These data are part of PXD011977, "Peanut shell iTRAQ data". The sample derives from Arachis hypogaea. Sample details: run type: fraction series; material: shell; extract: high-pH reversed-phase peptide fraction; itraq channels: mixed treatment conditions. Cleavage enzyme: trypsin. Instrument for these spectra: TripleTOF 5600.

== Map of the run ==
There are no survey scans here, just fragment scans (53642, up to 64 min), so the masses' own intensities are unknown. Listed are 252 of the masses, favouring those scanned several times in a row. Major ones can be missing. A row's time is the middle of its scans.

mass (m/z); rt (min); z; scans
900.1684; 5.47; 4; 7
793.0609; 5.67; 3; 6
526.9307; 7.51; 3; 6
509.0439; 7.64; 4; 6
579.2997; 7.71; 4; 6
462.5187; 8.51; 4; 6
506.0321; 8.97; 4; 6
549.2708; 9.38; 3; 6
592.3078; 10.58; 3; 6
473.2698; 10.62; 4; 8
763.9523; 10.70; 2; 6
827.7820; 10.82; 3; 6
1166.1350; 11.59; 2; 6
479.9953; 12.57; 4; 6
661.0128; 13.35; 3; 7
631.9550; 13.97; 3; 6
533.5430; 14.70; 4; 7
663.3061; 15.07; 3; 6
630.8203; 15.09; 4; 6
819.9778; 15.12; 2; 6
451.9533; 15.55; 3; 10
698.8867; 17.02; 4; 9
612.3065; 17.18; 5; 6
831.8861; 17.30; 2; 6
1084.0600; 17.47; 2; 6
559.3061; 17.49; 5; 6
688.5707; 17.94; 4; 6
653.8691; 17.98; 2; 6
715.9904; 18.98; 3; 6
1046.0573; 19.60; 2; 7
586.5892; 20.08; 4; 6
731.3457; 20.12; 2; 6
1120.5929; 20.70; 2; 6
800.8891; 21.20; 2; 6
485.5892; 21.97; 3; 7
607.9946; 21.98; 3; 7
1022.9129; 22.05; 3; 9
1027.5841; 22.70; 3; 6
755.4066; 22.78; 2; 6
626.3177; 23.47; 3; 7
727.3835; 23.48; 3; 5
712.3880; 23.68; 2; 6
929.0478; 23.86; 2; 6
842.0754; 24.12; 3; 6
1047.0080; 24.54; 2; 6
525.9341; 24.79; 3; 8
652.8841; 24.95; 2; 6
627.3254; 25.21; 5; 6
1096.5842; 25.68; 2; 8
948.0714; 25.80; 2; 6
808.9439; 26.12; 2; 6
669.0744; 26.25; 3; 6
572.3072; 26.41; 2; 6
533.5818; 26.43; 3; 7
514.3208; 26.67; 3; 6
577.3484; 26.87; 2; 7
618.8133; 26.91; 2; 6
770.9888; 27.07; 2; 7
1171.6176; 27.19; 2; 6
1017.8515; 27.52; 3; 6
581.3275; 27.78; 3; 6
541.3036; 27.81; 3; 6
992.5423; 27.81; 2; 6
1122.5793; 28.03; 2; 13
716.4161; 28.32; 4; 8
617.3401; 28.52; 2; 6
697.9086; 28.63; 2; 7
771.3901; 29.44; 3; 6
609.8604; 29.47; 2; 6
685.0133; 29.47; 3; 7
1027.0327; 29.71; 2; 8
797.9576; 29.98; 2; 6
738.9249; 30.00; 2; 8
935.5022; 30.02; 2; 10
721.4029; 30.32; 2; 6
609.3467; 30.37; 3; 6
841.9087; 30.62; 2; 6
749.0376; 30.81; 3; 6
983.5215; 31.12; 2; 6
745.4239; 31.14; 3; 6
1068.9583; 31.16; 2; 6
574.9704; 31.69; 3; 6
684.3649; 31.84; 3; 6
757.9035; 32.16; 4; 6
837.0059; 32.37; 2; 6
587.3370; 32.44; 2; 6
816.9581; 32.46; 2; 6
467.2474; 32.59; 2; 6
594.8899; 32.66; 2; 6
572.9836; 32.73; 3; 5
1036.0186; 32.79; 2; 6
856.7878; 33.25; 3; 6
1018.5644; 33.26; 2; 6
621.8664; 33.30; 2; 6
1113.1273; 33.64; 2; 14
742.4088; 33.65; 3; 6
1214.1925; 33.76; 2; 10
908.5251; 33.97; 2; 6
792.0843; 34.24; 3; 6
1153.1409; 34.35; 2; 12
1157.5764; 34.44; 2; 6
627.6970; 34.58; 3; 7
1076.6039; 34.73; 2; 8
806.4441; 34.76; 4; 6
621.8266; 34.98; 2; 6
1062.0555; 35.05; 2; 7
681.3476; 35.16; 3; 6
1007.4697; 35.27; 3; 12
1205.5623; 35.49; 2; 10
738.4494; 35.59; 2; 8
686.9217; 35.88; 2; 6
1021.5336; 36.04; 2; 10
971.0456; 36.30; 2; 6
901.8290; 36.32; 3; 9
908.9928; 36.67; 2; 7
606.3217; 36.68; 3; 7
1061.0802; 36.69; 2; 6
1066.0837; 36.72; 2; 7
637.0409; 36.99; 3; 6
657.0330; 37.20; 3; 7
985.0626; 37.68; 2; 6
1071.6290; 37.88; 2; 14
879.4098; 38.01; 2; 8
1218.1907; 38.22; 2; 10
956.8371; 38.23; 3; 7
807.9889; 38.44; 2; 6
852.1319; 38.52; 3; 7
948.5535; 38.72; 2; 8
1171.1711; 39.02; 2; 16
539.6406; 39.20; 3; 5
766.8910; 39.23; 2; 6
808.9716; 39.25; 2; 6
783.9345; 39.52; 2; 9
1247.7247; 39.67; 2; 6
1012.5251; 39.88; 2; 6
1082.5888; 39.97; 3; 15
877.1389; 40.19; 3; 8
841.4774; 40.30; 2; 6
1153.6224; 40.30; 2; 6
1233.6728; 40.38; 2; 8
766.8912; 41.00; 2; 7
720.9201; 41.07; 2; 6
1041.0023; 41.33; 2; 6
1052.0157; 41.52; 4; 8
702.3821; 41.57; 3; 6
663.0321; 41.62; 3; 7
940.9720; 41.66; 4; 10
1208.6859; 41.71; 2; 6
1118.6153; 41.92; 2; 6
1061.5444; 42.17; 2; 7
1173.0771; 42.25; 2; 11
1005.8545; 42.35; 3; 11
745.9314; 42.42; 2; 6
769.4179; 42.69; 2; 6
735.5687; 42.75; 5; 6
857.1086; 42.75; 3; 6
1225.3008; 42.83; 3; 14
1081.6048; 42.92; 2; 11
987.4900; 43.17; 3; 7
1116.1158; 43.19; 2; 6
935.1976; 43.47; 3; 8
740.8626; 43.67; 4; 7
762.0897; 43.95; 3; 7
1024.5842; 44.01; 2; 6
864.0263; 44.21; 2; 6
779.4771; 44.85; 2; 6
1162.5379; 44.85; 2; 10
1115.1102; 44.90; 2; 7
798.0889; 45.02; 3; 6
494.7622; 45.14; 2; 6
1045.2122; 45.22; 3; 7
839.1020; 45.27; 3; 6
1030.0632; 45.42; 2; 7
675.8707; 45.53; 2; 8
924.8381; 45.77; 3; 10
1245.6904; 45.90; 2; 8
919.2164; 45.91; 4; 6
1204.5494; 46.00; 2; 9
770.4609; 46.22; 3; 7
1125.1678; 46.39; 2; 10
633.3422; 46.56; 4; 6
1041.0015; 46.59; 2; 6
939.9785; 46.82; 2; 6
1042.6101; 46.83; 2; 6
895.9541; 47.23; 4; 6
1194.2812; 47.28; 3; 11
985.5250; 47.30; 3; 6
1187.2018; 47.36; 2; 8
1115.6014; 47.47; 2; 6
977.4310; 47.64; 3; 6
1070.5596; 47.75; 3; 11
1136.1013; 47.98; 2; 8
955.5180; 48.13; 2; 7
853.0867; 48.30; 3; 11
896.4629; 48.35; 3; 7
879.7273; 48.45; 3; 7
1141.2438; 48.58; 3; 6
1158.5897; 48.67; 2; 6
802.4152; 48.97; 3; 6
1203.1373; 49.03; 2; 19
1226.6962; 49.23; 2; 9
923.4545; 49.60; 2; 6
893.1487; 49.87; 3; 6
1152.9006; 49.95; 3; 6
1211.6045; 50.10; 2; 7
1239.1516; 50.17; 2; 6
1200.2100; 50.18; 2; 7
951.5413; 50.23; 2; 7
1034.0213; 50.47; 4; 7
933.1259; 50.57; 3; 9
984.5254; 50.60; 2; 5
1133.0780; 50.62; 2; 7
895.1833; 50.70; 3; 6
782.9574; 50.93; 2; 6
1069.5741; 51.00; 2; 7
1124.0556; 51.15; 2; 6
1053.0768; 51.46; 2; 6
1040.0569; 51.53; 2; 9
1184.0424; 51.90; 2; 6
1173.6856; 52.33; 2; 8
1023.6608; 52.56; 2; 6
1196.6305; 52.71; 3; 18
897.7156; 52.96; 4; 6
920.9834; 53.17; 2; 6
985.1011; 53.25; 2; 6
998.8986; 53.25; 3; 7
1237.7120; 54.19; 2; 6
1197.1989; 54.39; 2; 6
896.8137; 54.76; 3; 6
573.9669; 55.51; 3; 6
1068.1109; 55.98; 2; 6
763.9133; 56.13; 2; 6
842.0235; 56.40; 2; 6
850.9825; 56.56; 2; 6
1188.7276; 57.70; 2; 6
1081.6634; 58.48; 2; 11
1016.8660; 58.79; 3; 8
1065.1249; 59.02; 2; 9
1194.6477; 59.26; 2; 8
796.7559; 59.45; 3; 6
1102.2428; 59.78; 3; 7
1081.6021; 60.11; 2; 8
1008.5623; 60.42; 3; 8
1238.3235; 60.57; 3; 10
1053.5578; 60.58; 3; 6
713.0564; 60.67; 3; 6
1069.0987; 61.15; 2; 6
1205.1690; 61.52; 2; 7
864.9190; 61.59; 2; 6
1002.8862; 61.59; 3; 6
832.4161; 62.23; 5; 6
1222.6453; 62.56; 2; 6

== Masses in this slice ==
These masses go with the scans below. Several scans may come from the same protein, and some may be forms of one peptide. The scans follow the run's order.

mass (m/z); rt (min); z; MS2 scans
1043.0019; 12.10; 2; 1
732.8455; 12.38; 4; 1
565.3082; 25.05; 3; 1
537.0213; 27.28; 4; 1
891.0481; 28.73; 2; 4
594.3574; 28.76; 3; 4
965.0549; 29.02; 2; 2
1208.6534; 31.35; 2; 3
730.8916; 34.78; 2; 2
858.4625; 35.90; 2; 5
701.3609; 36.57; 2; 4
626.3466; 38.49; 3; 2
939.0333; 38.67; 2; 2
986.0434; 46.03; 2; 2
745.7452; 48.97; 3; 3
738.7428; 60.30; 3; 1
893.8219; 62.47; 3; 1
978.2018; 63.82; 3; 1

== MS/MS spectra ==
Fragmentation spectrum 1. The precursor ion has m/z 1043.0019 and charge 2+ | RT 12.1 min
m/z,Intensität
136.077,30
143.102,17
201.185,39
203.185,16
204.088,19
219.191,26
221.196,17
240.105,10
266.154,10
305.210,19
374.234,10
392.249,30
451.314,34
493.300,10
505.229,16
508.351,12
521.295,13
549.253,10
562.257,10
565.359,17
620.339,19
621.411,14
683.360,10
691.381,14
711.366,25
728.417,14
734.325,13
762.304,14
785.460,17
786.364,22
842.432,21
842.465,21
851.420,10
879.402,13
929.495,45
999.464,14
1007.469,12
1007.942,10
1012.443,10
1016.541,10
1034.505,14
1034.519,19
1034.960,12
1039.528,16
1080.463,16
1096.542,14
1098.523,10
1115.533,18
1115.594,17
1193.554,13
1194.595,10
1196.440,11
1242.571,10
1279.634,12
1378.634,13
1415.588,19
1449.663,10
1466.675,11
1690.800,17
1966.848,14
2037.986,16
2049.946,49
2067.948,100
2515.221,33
Identified fragments: -
Likeliest peptide: no confident match

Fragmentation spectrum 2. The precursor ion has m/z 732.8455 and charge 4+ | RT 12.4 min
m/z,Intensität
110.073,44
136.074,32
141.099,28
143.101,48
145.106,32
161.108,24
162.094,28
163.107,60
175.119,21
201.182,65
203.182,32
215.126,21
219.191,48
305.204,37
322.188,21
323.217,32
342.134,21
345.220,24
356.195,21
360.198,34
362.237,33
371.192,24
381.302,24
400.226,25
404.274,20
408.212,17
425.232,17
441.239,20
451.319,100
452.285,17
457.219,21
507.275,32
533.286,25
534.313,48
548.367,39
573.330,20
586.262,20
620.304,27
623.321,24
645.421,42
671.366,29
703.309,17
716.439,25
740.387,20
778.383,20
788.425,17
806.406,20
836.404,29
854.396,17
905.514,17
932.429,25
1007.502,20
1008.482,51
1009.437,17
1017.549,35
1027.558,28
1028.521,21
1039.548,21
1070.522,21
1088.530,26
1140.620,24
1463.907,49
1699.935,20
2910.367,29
Identified fragments:
175.119 y1
345.220 y3
573.330 y5
362.237 b1
534.313 b3
671.366 b4
400.226 b5++
507.275 b7++
441.239 b6-NH3++
620.304 b9-NH3++
110.073 imm H
Likeliest peptide: [iTRAQ8plex]-GTAHQVDENQMSTHATEVDVEGIR - 0.90
Protein: THO complex subunit 1 (Ahy_A01g002775, A0A445ERD7)

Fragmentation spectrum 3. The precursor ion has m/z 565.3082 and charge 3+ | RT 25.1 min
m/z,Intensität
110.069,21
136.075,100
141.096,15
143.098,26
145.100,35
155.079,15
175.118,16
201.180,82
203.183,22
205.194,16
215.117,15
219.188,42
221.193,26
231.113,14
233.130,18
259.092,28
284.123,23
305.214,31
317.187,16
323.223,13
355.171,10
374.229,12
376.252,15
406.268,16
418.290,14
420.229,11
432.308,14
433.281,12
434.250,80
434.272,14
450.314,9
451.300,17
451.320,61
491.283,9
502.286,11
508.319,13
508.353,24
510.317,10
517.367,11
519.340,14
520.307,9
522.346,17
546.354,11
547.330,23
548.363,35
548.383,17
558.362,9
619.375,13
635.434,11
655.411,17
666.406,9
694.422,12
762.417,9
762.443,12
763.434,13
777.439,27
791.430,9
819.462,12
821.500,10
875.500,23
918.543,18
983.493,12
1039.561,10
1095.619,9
Identified fragments: -
Likeliest peptide: unassigned

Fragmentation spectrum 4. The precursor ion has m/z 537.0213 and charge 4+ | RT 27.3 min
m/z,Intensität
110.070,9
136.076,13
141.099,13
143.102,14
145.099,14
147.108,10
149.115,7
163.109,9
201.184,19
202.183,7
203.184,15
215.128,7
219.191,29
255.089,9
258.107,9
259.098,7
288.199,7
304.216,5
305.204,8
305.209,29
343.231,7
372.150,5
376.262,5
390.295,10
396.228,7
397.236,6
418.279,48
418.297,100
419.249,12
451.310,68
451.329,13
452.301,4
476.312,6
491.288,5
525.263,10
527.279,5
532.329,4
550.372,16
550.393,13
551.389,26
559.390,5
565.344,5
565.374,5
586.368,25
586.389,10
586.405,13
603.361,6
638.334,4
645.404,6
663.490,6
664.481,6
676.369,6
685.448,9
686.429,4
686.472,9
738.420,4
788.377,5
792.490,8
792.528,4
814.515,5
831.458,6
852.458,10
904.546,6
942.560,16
Identified fragments: -
Likeliest peptide: none found

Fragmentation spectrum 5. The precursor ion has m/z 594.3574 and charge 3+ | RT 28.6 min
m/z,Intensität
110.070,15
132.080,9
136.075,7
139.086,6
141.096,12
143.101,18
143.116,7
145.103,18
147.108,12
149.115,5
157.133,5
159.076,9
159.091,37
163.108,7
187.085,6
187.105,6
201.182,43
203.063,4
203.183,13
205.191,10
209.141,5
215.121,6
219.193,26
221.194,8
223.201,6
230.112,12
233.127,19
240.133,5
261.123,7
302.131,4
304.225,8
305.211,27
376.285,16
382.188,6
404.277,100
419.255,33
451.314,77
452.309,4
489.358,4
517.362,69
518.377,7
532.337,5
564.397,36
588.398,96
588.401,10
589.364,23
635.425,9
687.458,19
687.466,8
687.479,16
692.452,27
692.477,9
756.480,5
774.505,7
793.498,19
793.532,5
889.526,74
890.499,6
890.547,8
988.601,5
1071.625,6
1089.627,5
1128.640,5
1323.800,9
Identified fragments:
451.314 y1
564.397 y2
635.425 y3
692.452 y4
793.498 y5
404.277 b1
517.362 b2
588.401 b3
687.466 b4
774.505 b5
889.526 b6
988.601 b7
1089.627 b8
756.480 b5-H2O
1071.625 b8-H2O
1128.640 b9-H2O
376.285 a1
489.358 a2
159.076 TG internal
187.105 VS internal
203.063 SD internal
230.112 TGA internal
302.131 VSD internal
305.211 whole tag
Likeliest peptide: [iTRAQ8plex]-VIAVSDVTGAIK[iTRAQ8plex] - 0.99
Protein: Glutamate dehydrogenase (Ahy_B01g053515, A0A445ARZ8)

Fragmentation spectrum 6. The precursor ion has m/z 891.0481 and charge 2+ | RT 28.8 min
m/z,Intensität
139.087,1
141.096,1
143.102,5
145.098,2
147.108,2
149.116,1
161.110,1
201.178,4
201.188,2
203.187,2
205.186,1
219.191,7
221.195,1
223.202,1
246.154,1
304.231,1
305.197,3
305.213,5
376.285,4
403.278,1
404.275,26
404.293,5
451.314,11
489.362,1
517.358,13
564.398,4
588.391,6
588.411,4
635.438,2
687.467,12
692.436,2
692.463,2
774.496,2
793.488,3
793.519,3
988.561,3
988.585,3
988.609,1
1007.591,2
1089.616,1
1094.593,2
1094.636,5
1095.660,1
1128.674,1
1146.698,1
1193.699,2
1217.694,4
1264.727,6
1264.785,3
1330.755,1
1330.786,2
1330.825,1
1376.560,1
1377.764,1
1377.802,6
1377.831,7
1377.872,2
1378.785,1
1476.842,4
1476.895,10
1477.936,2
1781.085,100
The same neutral mass as scan 5, at another charge and at about the same time. The peaks in common include that scan's b3, b4, b5, b7, y1, y2, y3 and y4.
Identified fragments:
451.314 y1
564.398 y2
635.438 y3
692.463 y4
793.519 y5
1007.591 y7
1094.636 y8
1193.699 y9
1264.727 y10
1377.831 y11
404.275 b1
517.358 b2
588.411 b3
687.467 b4
774.496 b5
988.609 b7
1217.694 b10
1330.786 b11
1128.674 b9-H2O
376.285 a1
489.362 a2
1781.085 prec
305.213 whole tag
Likeliest peptide: [iTRAQ8plex]-VIAVSDVTGAIK[iTRAQ8plex] - 0.99
Protein: Glutamate dehydrogenase (Ahy_B01g053515, A0A445ARZ8)

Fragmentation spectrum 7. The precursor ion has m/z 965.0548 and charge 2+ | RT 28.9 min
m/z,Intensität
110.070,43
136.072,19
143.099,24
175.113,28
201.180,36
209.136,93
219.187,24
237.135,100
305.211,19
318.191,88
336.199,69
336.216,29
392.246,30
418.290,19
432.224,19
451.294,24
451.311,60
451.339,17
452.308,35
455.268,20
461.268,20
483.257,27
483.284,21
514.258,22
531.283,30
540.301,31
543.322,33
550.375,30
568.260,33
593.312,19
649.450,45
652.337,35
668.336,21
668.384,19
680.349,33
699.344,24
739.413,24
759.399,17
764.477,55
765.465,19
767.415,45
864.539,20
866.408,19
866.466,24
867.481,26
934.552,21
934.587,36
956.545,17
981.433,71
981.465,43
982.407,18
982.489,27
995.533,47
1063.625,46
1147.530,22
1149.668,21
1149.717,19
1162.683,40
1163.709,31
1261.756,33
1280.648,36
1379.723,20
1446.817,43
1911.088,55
Identified fragments:
451.311 y1
550.375 y2
649.450 y3
764.477 y4
934.587 y6
1063.625 y7
1162.683 y8
1261.756 y9
1446.817 y11
237.135 b2
336.199 b3
540.301 b5
668.336 b6
767.415 b7
866.466 b8
995.533 b9
1280.648 b12
1379.723 b13
318.191 b3-H2O
209.136 a2
956.545 prec-NH3++
432.224 VFGQ internal
110.070 imm H
305.211 whole tag
Likeliest peptide: HVVFGQVVEGLDVVK[iTRAQ8plex] - 0.99
Protein: Peptidyl-prolyl cis-trans isomerase (CYC, G9HPX8)

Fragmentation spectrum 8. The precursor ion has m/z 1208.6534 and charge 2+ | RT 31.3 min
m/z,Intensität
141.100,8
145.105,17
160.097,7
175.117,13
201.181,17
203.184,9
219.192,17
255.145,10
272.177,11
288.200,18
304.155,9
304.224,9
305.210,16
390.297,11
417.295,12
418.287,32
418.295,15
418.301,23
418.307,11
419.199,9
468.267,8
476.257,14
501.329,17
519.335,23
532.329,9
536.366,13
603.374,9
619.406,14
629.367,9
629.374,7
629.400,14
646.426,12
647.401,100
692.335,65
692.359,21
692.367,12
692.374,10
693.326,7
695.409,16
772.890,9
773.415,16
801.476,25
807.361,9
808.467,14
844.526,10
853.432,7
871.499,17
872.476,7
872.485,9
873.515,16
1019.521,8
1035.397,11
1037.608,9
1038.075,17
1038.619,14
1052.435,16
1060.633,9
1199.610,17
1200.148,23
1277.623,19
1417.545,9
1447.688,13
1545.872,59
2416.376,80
Identified fragments:
175.117 y1
272.177 y2
476.257 y4
692.335 y6
807.361 y7
1019.521 y9
1277.623 y12
772.890 y15++
418.295 b1
519.335 b2
647.401 b3
801.476 b5
255.145 y2-NH3
501.329 b2-H2O
629.400 b3-H2O
390.297 a1
619.406 a3
1200.148 prec-NH3++
305.210 whole tag
Likeliest peptide: [iTRAQ8plex]-LTQPGAPGLSGNLVDSEGFPR - 0.99
Protein: Nas2 N-terminal domain-containing protein (Ahy_B03g064874, A0A445A0G2)

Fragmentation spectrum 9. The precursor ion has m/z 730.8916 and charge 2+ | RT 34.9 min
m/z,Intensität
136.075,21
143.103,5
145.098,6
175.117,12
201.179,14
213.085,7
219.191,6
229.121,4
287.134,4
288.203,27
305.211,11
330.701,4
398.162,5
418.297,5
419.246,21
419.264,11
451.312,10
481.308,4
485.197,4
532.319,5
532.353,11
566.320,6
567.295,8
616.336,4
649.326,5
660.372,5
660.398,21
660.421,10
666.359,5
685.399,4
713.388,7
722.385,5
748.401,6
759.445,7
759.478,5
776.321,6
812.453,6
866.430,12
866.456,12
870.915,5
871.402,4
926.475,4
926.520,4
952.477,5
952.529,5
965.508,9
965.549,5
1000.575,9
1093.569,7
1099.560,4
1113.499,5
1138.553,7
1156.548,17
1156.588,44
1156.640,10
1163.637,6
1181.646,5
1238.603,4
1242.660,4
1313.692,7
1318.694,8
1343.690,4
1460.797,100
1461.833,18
Identified fragments:
175.117 y1
748.401 y6
1099.560 y9
566.320 b3
713.388 b4
812.453 b5
481.308 a2
722.385 prec-NH3++
305.211 whole tag
Likeliest peptide: [iTRAQ8plex]-GFGFVNFVNR - 0.90
Protein: Eukaryotic translation initiation factor 3 subunit G (Ahy_A03g011034, A0A445DPD6)

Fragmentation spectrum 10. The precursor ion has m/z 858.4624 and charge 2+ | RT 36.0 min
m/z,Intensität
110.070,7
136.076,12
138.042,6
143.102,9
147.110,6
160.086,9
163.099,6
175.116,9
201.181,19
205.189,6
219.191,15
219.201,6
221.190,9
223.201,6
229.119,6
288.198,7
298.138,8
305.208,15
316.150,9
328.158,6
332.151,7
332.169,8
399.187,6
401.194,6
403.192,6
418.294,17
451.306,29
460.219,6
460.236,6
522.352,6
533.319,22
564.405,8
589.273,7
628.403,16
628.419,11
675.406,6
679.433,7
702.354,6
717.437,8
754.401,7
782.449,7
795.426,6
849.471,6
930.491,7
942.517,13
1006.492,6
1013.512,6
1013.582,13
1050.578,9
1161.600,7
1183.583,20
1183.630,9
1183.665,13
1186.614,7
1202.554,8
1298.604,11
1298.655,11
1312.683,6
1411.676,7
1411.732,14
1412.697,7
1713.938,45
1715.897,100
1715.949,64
Identified fragments:
175.116 y1
288.198 y2
628.419 y5
1183.630 y10
1298.655 y11
418.294 b1
533.319 b2
1202.554 b8
1298.604 b9-NH3
1411.732 b10-NH3
849.471 prec-H2O++
136.076 imm Y
305.208 whole tag
Likeliest peptide: [iTRAQ8plex]-LN[Deamidated]GYGYDNLILR - 0.99
Protein: Eukaryotic translation initiation factor 3 subunit G (Ahy_A03g011034, A0A445DPD6)

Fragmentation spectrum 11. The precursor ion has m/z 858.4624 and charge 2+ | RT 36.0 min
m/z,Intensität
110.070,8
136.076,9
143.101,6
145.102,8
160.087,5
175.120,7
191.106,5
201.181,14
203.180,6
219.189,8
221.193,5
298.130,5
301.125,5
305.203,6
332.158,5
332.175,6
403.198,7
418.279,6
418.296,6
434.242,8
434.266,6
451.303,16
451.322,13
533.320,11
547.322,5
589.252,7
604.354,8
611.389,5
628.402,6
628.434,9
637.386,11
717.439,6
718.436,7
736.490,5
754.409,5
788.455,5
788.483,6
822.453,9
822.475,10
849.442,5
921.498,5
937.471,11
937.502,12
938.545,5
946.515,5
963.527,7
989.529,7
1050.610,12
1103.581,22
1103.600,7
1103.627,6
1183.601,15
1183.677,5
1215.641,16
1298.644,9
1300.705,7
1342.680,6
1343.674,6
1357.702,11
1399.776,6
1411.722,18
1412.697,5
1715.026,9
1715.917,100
Same precursor as scan 10 and at about the same time. Shared peaks include that scan's b1, b2, y1 and y11.
Identified fragments:
175.120 y1
628.402 y5
963.527 y8
1183.601 y10
1298.644 y11
418.296 b1
533.320 b2
611.389 y5-NH3
946.515 y8-NH3
1411.722 b10-NH3
1715.917 prec
136.076 imm Y
Likeliest peptide: [iTRAQ8plex]-LN[Deamidated]GYGYDNLILR - 0.65 or [iTRAQ8plex]-IDTTSENAEK[iTRAQ8plex] - 0.05 or another sequence or form - 0.30
The evidence is split between these peptides.
Protein: Eukaryotic translation initiation factor 3 subunit G (Ahy_A03g011034, A0A445DPD6), if the peptide is right

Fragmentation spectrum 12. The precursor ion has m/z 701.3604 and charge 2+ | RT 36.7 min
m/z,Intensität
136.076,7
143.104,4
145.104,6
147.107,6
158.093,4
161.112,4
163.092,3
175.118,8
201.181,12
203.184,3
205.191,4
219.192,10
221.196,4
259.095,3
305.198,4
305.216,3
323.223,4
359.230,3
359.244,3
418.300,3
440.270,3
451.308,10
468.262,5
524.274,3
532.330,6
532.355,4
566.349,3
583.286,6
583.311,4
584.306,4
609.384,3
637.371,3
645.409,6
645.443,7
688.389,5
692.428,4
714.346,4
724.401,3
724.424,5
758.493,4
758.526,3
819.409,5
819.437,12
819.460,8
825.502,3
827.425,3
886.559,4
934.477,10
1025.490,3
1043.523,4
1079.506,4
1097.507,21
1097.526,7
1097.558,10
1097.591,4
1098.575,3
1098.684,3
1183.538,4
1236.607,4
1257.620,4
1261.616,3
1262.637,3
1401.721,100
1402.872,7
Identified fragments:
175.118 y1
688.389 y6
819.437 y7
934.477 y8
583.311 b2
714.346 b3
827.425 b4
158.093 y1-NH3
136.076 imm Y
Likeliest peptide: [iTRAQ8plex]-YDMLAELSR - 0.90
Protein: ABC transporter domain-containing protein (Ahy_B08g089516, A0A444XY47)

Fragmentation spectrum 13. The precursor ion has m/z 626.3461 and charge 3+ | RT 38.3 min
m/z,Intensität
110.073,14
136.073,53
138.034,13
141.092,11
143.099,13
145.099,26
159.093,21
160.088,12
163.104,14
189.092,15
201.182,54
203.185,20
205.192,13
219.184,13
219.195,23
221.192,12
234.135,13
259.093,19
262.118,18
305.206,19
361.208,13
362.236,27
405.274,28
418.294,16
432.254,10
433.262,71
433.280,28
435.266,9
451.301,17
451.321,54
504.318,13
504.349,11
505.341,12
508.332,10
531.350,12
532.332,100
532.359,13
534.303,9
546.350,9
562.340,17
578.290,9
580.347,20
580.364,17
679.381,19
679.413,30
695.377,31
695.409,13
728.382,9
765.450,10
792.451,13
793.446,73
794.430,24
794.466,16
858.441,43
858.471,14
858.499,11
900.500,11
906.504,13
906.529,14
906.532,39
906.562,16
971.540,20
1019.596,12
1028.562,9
Identified fragments:
451.321 y1
580.364 y2
695.377 y3
858.441 y4
971.540 y5
362.236 b1
433.280 b2
532.332 b3
679.413 b4
793.446 b5
906.532 b6
562.340 y2-H2O
534.303 y6-NH3++
405.274 a2
504.349 a3
262.118 FN internal
136.073 imm Y
Likeliest peptide: [iTRAQ8plex]-GAVFNLIYDEK[iTRAQ8plex] - 0.99
Protein: RNA helicase (Ahy_A02g005555, A0A445E6Z9)

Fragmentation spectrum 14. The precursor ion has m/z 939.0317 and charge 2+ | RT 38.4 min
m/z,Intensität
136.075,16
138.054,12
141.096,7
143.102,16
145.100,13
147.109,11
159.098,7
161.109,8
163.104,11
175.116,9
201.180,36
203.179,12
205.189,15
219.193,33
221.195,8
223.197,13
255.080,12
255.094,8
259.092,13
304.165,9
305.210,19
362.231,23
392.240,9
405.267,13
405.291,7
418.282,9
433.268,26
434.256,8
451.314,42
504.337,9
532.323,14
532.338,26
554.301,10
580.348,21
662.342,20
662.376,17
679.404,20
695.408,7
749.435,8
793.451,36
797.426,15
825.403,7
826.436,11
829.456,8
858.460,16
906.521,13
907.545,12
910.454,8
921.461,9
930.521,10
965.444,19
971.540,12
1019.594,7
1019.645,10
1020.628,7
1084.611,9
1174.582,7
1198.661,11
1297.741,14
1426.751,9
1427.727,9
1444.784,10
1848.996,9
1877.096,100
Same neutral mass as scan 13, in a different charge state and at about the same time. The peaks in common include scan 13's b2, b3, b4, b5, b6, y1, y4 and y5.
Identified fragments:
451.314 y1
580.348 y2
858.460 y4
971.540 y5
1084.611 y6
1198.661 y7
1444.784 y9
362.231 b1
433.268 b2
532.338 b3
679.404 b4
793.451 b5
906.521 b6
1019.594 b7
1426.751 b10
405.267 a2
504.337 a3
930.521 prec-NH3++
136.075 imm Y
305.210 whole tag
Likeliest peptide: [iTRAQ8plex]-GAVFNLIYDEK[iTRAQ8plex] - 0.99
Protein: RNA helicase (Ahy_A02g005555, A0A445E6Z9)

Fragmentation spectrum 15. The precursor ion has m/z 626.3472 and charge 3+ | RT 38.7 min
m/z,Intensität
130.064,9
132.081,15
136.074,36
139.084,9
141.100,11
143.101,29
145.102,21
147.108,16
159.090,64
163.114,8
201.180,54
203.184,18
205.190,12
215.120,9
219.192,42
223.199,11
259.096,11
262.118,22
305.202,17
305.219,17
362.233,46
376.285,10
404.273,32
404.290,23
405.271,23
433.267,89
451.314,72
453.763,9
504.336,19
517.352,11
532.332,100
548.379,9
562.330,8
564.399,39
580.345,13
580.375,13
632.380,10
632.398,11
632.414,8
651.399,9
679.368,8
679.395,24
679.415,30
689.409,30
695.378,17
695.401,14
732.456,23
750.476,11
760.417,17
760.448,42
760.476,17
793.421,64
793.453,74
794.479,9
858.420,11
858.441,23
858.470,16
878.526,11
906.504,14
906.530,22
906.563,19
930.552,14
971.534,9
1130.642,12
Same precursor as scan 13 and at about the same time. Shared peaks include scan 13's b3, b4, b5, b6, y1, y3, y4 and y5.
Identified fragments:
451.314 y1
580.345 y2
695.378 y3
858.441 y4
971.534 y5
362.233 b1
433.267 b2
532.332 b3
679.415 b4
793.453 b5
906.530 b6
405.271 a2
504.336 a3
136.074 imm Y
Likeliest peptide: [iTRAQ8plex]-GAVFNLIYDEK[iTRAQ8plex] - 0.99
Protein: RNA helicase (Ahy_A02g005555, A0A445E6Z9)

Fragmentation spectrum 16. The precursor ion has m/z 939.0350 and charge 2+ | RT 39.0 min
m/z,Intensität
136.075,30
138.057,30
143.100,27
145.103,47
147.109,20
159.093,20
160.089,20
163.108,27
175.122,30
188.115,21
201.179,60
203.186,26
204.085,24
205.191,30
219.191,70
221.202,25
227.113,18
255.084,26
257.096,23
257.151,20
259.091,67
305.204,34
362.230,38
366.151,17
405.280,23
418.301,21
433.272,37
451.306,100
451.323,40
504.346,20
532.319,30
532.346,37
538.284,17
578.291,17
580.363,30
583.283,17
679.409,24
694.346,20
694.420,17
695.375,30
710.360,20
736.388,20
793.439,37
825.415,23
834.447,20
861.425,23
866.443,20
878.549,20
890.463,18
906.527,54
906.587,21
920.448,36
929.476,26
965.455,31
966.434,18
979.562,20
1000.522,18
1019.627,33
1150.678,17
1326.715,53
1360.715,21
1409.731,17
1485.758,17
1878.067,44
The same precursor as scan 14. Shared peaks include that scan's b1, b2, b3, b4, b5, b6 and y1.
Identified fragments:
451.323 y1
580.363 y2
695.375 y3
362.230 b1
433.272 b2
532.346 b3
679.409 b4
793.439 b5
906.527 b6
1019.627 b7
1409.731 b10-NH3
405.280 a2
504.346 a3
136.075 imm Y
Likeliest peptide: [iTRAQ8plex]-GAVFNLIYDEK[iTRAQ8plex] - 0.99
Protein: RNA helicase (Ahy_A02g005555, A0A445E6Z9)

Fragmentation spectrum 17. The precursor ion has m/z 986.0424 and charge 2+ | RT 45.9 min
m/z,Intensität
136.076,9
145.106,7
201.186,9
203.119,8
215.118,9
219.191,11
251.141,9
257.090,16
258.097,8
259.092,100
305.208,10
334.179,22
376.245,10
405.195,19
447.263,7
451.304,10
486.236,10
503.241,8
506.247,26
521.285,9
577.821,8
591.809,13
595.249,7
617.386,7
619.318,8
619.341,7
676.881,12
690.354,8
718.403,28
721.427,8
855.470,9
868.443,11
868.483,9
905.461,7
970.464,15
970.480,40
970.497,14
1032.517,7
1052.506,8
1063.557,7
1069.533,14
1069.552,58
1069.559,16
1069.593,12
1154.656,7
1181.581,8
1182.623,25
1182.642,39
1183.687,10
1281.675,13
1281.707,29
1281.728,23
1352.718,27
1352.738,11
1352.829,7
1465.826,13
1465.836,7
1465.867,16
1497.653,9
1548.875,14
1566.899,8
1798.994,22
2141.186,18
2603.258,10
Identified fragments: -
Likeliest peptide: none found

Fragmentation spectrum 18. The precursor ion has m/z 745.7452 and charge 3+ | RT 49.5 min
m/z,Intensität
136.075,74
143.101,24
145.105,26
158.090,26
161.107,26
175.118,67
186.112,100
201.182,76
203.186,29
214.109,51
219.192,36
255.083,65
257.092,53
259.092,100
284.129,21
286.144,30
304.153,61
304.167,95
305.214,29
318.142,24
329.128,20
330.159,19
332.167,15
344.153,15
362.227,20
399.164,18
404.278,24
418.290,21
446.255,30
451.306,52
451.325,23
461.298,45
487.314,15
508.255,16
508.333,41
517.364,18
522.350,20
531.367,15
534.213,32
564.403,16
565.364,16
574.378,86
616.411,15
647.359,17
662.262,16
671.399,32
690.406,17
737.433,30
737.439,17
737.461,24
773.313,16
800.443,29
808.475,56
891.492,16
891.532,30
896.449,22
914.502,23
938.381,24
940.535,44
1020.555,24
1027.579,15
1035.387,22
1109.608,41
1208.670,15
Identified fragments:
451.325 y1
508.333 y2
671.399 y3
800.443 y4
914.502 y5
1027.579 y6
362.227 b1
461.298 b2
574.378 b3
737.439 b4
808.475 b5
1109.608 b8
1208.670 b9
891.532 b6-H2O
1020.555 b7-H2O
136.075 imm Y
Likeliest peptide: [iTRAQ8plex]-GVLYATEAVLNEYGK[iTRAQ8plex] - 0.99
Protein: a variant or close relative of Glutamate dehydrogenase (Ahy_B01g053515, A0A445ARZ8)

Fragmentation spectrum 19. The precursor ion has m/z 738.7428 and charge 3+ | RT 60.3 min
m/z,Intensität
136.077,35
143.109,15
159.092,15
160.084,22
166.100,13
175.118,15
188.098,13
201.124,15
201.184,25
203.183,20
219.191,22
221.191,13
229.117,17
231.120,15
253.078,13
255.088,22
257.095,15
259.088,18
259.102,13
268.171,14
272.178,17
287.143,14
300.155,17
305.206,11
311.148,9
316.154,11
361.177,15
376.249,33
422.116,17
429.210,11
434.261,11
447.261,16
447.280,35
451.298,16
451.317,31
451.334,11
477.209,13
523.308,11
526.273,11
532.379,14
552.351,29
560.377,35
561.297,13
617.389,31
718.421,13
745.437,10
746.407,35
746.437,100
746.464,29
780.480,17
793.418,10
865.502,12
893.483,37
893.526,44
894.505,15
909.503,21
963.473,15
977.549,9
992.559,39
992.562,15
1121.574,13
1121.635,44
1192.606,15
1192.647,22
Identified fragments:
451.317 y1
780.480 y4
909.503 y5
376.249 b1
447.280 b2
560.377 b3
617.389 b4
746.437 b5
992.562 b7
1121.635 b8
1192.647 b9
268.171 y2-NH3++
532.379 a3
300.155 LGE internal
Likeliest peptide: [iTRAQ8plex]-AALGEFVEAIEDLTK[iTRAQ8plex] - 0.99
Protein: Suppressor of RPS4-RLD 1 (Ahy_Scaffold1g106965, A0A444WTV5)

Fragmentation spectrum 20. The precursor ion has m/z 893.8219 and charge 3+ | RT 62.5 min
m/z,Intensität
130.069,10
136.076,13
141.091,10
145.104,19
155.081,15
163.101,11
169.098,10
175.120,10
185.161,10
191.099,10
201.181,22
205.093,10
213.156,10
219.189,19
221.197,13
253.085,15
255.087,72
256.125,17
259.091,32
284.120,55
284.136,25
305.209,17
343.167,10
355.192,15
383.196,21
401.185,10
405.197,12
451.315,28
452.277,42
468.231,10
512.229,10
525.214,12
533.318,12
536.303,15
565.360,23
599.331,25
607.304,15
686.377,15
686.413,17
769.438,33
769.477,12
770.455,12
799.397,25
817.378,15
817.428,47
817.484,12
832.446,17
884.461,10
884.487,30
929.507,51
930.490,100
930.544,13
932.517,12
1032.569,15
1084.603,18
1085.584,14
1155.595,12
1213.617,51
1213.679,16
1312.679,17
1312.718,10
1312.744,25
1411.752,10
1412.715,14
Identified fragments:
451.315 y1
565.360 y2
769.438 y4
884.487 y5
1084.603 y7
452.277 b1
686.377 b3
817.428 b4
930.490 b5
1213.617 b8
1312.679 b9
1411.752 b10
1032.569 y17-NH3++
799.397 b4-H2O
284.120 PGE internal
305.209 whole tag
Likeliest peptide: [iTRAQ8plex]-FFSMLPGEVVLASLDGFNK[iTRAQ8plex] - 0.99
Protein: Senescence domain-containing protein (Ahy_Scaffold1g107119, A0A444WUM3)

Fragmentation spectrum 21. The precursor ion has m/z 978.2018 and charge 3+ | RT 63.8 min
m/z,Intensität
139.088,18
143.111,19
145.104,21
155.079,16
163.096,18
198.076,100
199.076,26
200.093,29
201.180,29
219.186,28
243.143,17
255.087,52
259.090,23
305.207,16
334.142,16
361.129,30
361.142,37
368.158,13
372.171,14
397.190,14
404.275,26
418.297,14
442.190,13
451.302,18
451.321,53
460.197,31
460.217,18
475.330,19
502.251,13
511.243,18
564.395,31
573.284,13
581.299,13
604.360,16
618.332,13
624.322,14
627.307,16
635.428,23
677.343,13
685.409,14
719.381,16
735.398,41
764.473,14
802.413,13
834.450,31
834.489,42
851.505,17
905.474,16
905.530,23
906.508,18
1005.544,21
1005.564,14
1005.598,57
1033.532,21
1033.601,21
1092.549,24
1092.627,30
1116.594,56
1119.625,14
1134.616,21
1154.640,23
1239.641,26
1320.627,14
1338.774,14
Identified fragments:
451.321 y1
564.395 y2
635.428 y3
764.473 y4
851.505 y5
1005.598 y7
1092.627 y8
404.275 b1
604.360 b3
735.398 b4
1134.616 b8
834.489 y5-NH3
1005.544 y16-H2O++
1116.594 b8-H2O
442.190 PGSEA internal
Likeliest peptide: [iTRAQ8plex]-VAEMVAQTFGEILFSPGSEALK[iTRAQ8plex] - 0.99
Protein: Phosphoinositide phospholipase C (Ahy_B07g087965, A0A444YDD7)

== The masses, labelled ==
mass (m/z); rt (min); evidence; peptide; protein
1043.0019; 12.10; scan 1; no label; -
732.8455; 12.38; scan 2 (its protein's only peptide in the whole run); [iTRAQ8plex]-GTAHQVDENQMSTHATEVDVEGIR; THO complex subunit 1 (A0A445ERD7) (rests on one peptide)
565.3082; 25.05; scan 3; no label; -
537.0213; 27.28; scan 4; no label; -
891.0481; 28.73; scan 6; [iTRAQ8plex]-VIAVSDVTGAIK[iTRAQ8plex]; Glutamate dehydrogenase (A0A445ARZ8)
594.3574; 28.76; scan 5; [iTRAQ8plex]-VIAVSDVTGAIK[iTRAQ8plex]; Glutamate dehydrogenase (A0A445ARZ8)
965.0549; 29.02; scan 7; HVVFGQVVEGLDVVK[iTRAQ8plex]; CYC
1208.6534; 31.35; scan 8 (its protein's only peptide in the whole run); [iTRAQ8plex]-LTQPGAPGLSGNLVDSEGFPR; Nas2 N-terminal domain-containing protein (A0A445A0G2) (rests on one peptide)
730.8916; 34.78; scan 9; [iTRAQ8plex]-GFGFVNFVNR; Eukaryotic translation initiation factor 3 subunit G (A0A445DPD6)
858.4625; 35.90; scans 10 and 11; [iTRAQ8plex]-LN[Deamidated]GYGYDNLILR; Eukaryotic translation initiation factor 3 subunit G (A0A445DPD6)
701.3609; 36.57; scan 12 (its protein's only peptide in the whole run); [iTRAQ8plex]-YDMLAELSR; ABC transporter domain-containing protein (A0A444XY47) (rests on one peptide)
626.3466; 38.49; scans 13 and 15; [iTRAQ8plex]-GAVFNLIYDEK[iTRAQ8plex]; RNA helicase (A0A445E6Z9)
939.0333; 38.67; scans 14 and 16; [iTRAQ8plex]-GAVFNLIYDEK[iTRAQ8plex]; RNA helicase (A0A445E6Z9)
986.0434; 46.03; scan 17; no label; -
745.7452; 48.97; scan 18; [iTRAQ8plex]-GVLYATEAVLNEYGK[iTRAQ8plex]; a variant or close relative of Glutamate dehydrogenase (A0A445ARZ8)
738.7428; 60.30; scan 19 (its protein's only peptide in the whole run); [iTRAQ8plex]-AALGEFVEAIEDLTK[iTRAQ8plex]; Suppressor of RPS4-RLD 1 (A0A444WTV5) (rests on one peptide)
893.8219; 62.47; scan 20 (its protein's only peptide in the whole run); [iTRAQ8plex]-FFSMLPGEVVLASLDGFNK[iTRAQ8plex]; Senescence domain-containing protein (A0A444WUM3) (rests on one peptide)
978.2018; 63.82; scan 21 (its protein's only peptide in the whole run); [iTRAQ8plex]-VAEMVAQTFGEILFSPGSEALK[iTRAQ8plex]; Phosphoinositide phospholipase C (A0A444YDD7) (rests on one peptide)

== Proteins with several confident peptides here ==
- Scans 5, 6 and 18: 2 peptides of Glutamate dehydrogenase (Ahy_B01g053515, A0A445ARZ8) or of its close relatives.
- Scans 9 and 10: 2 peptides of Eukaryotic translation initiation factor 3 subunit G (Ahy_A03g011034, A0A445DPD6). These scans cover residues 259-268 and 278-289 of its 298 residues. Scan 11 may belong here too.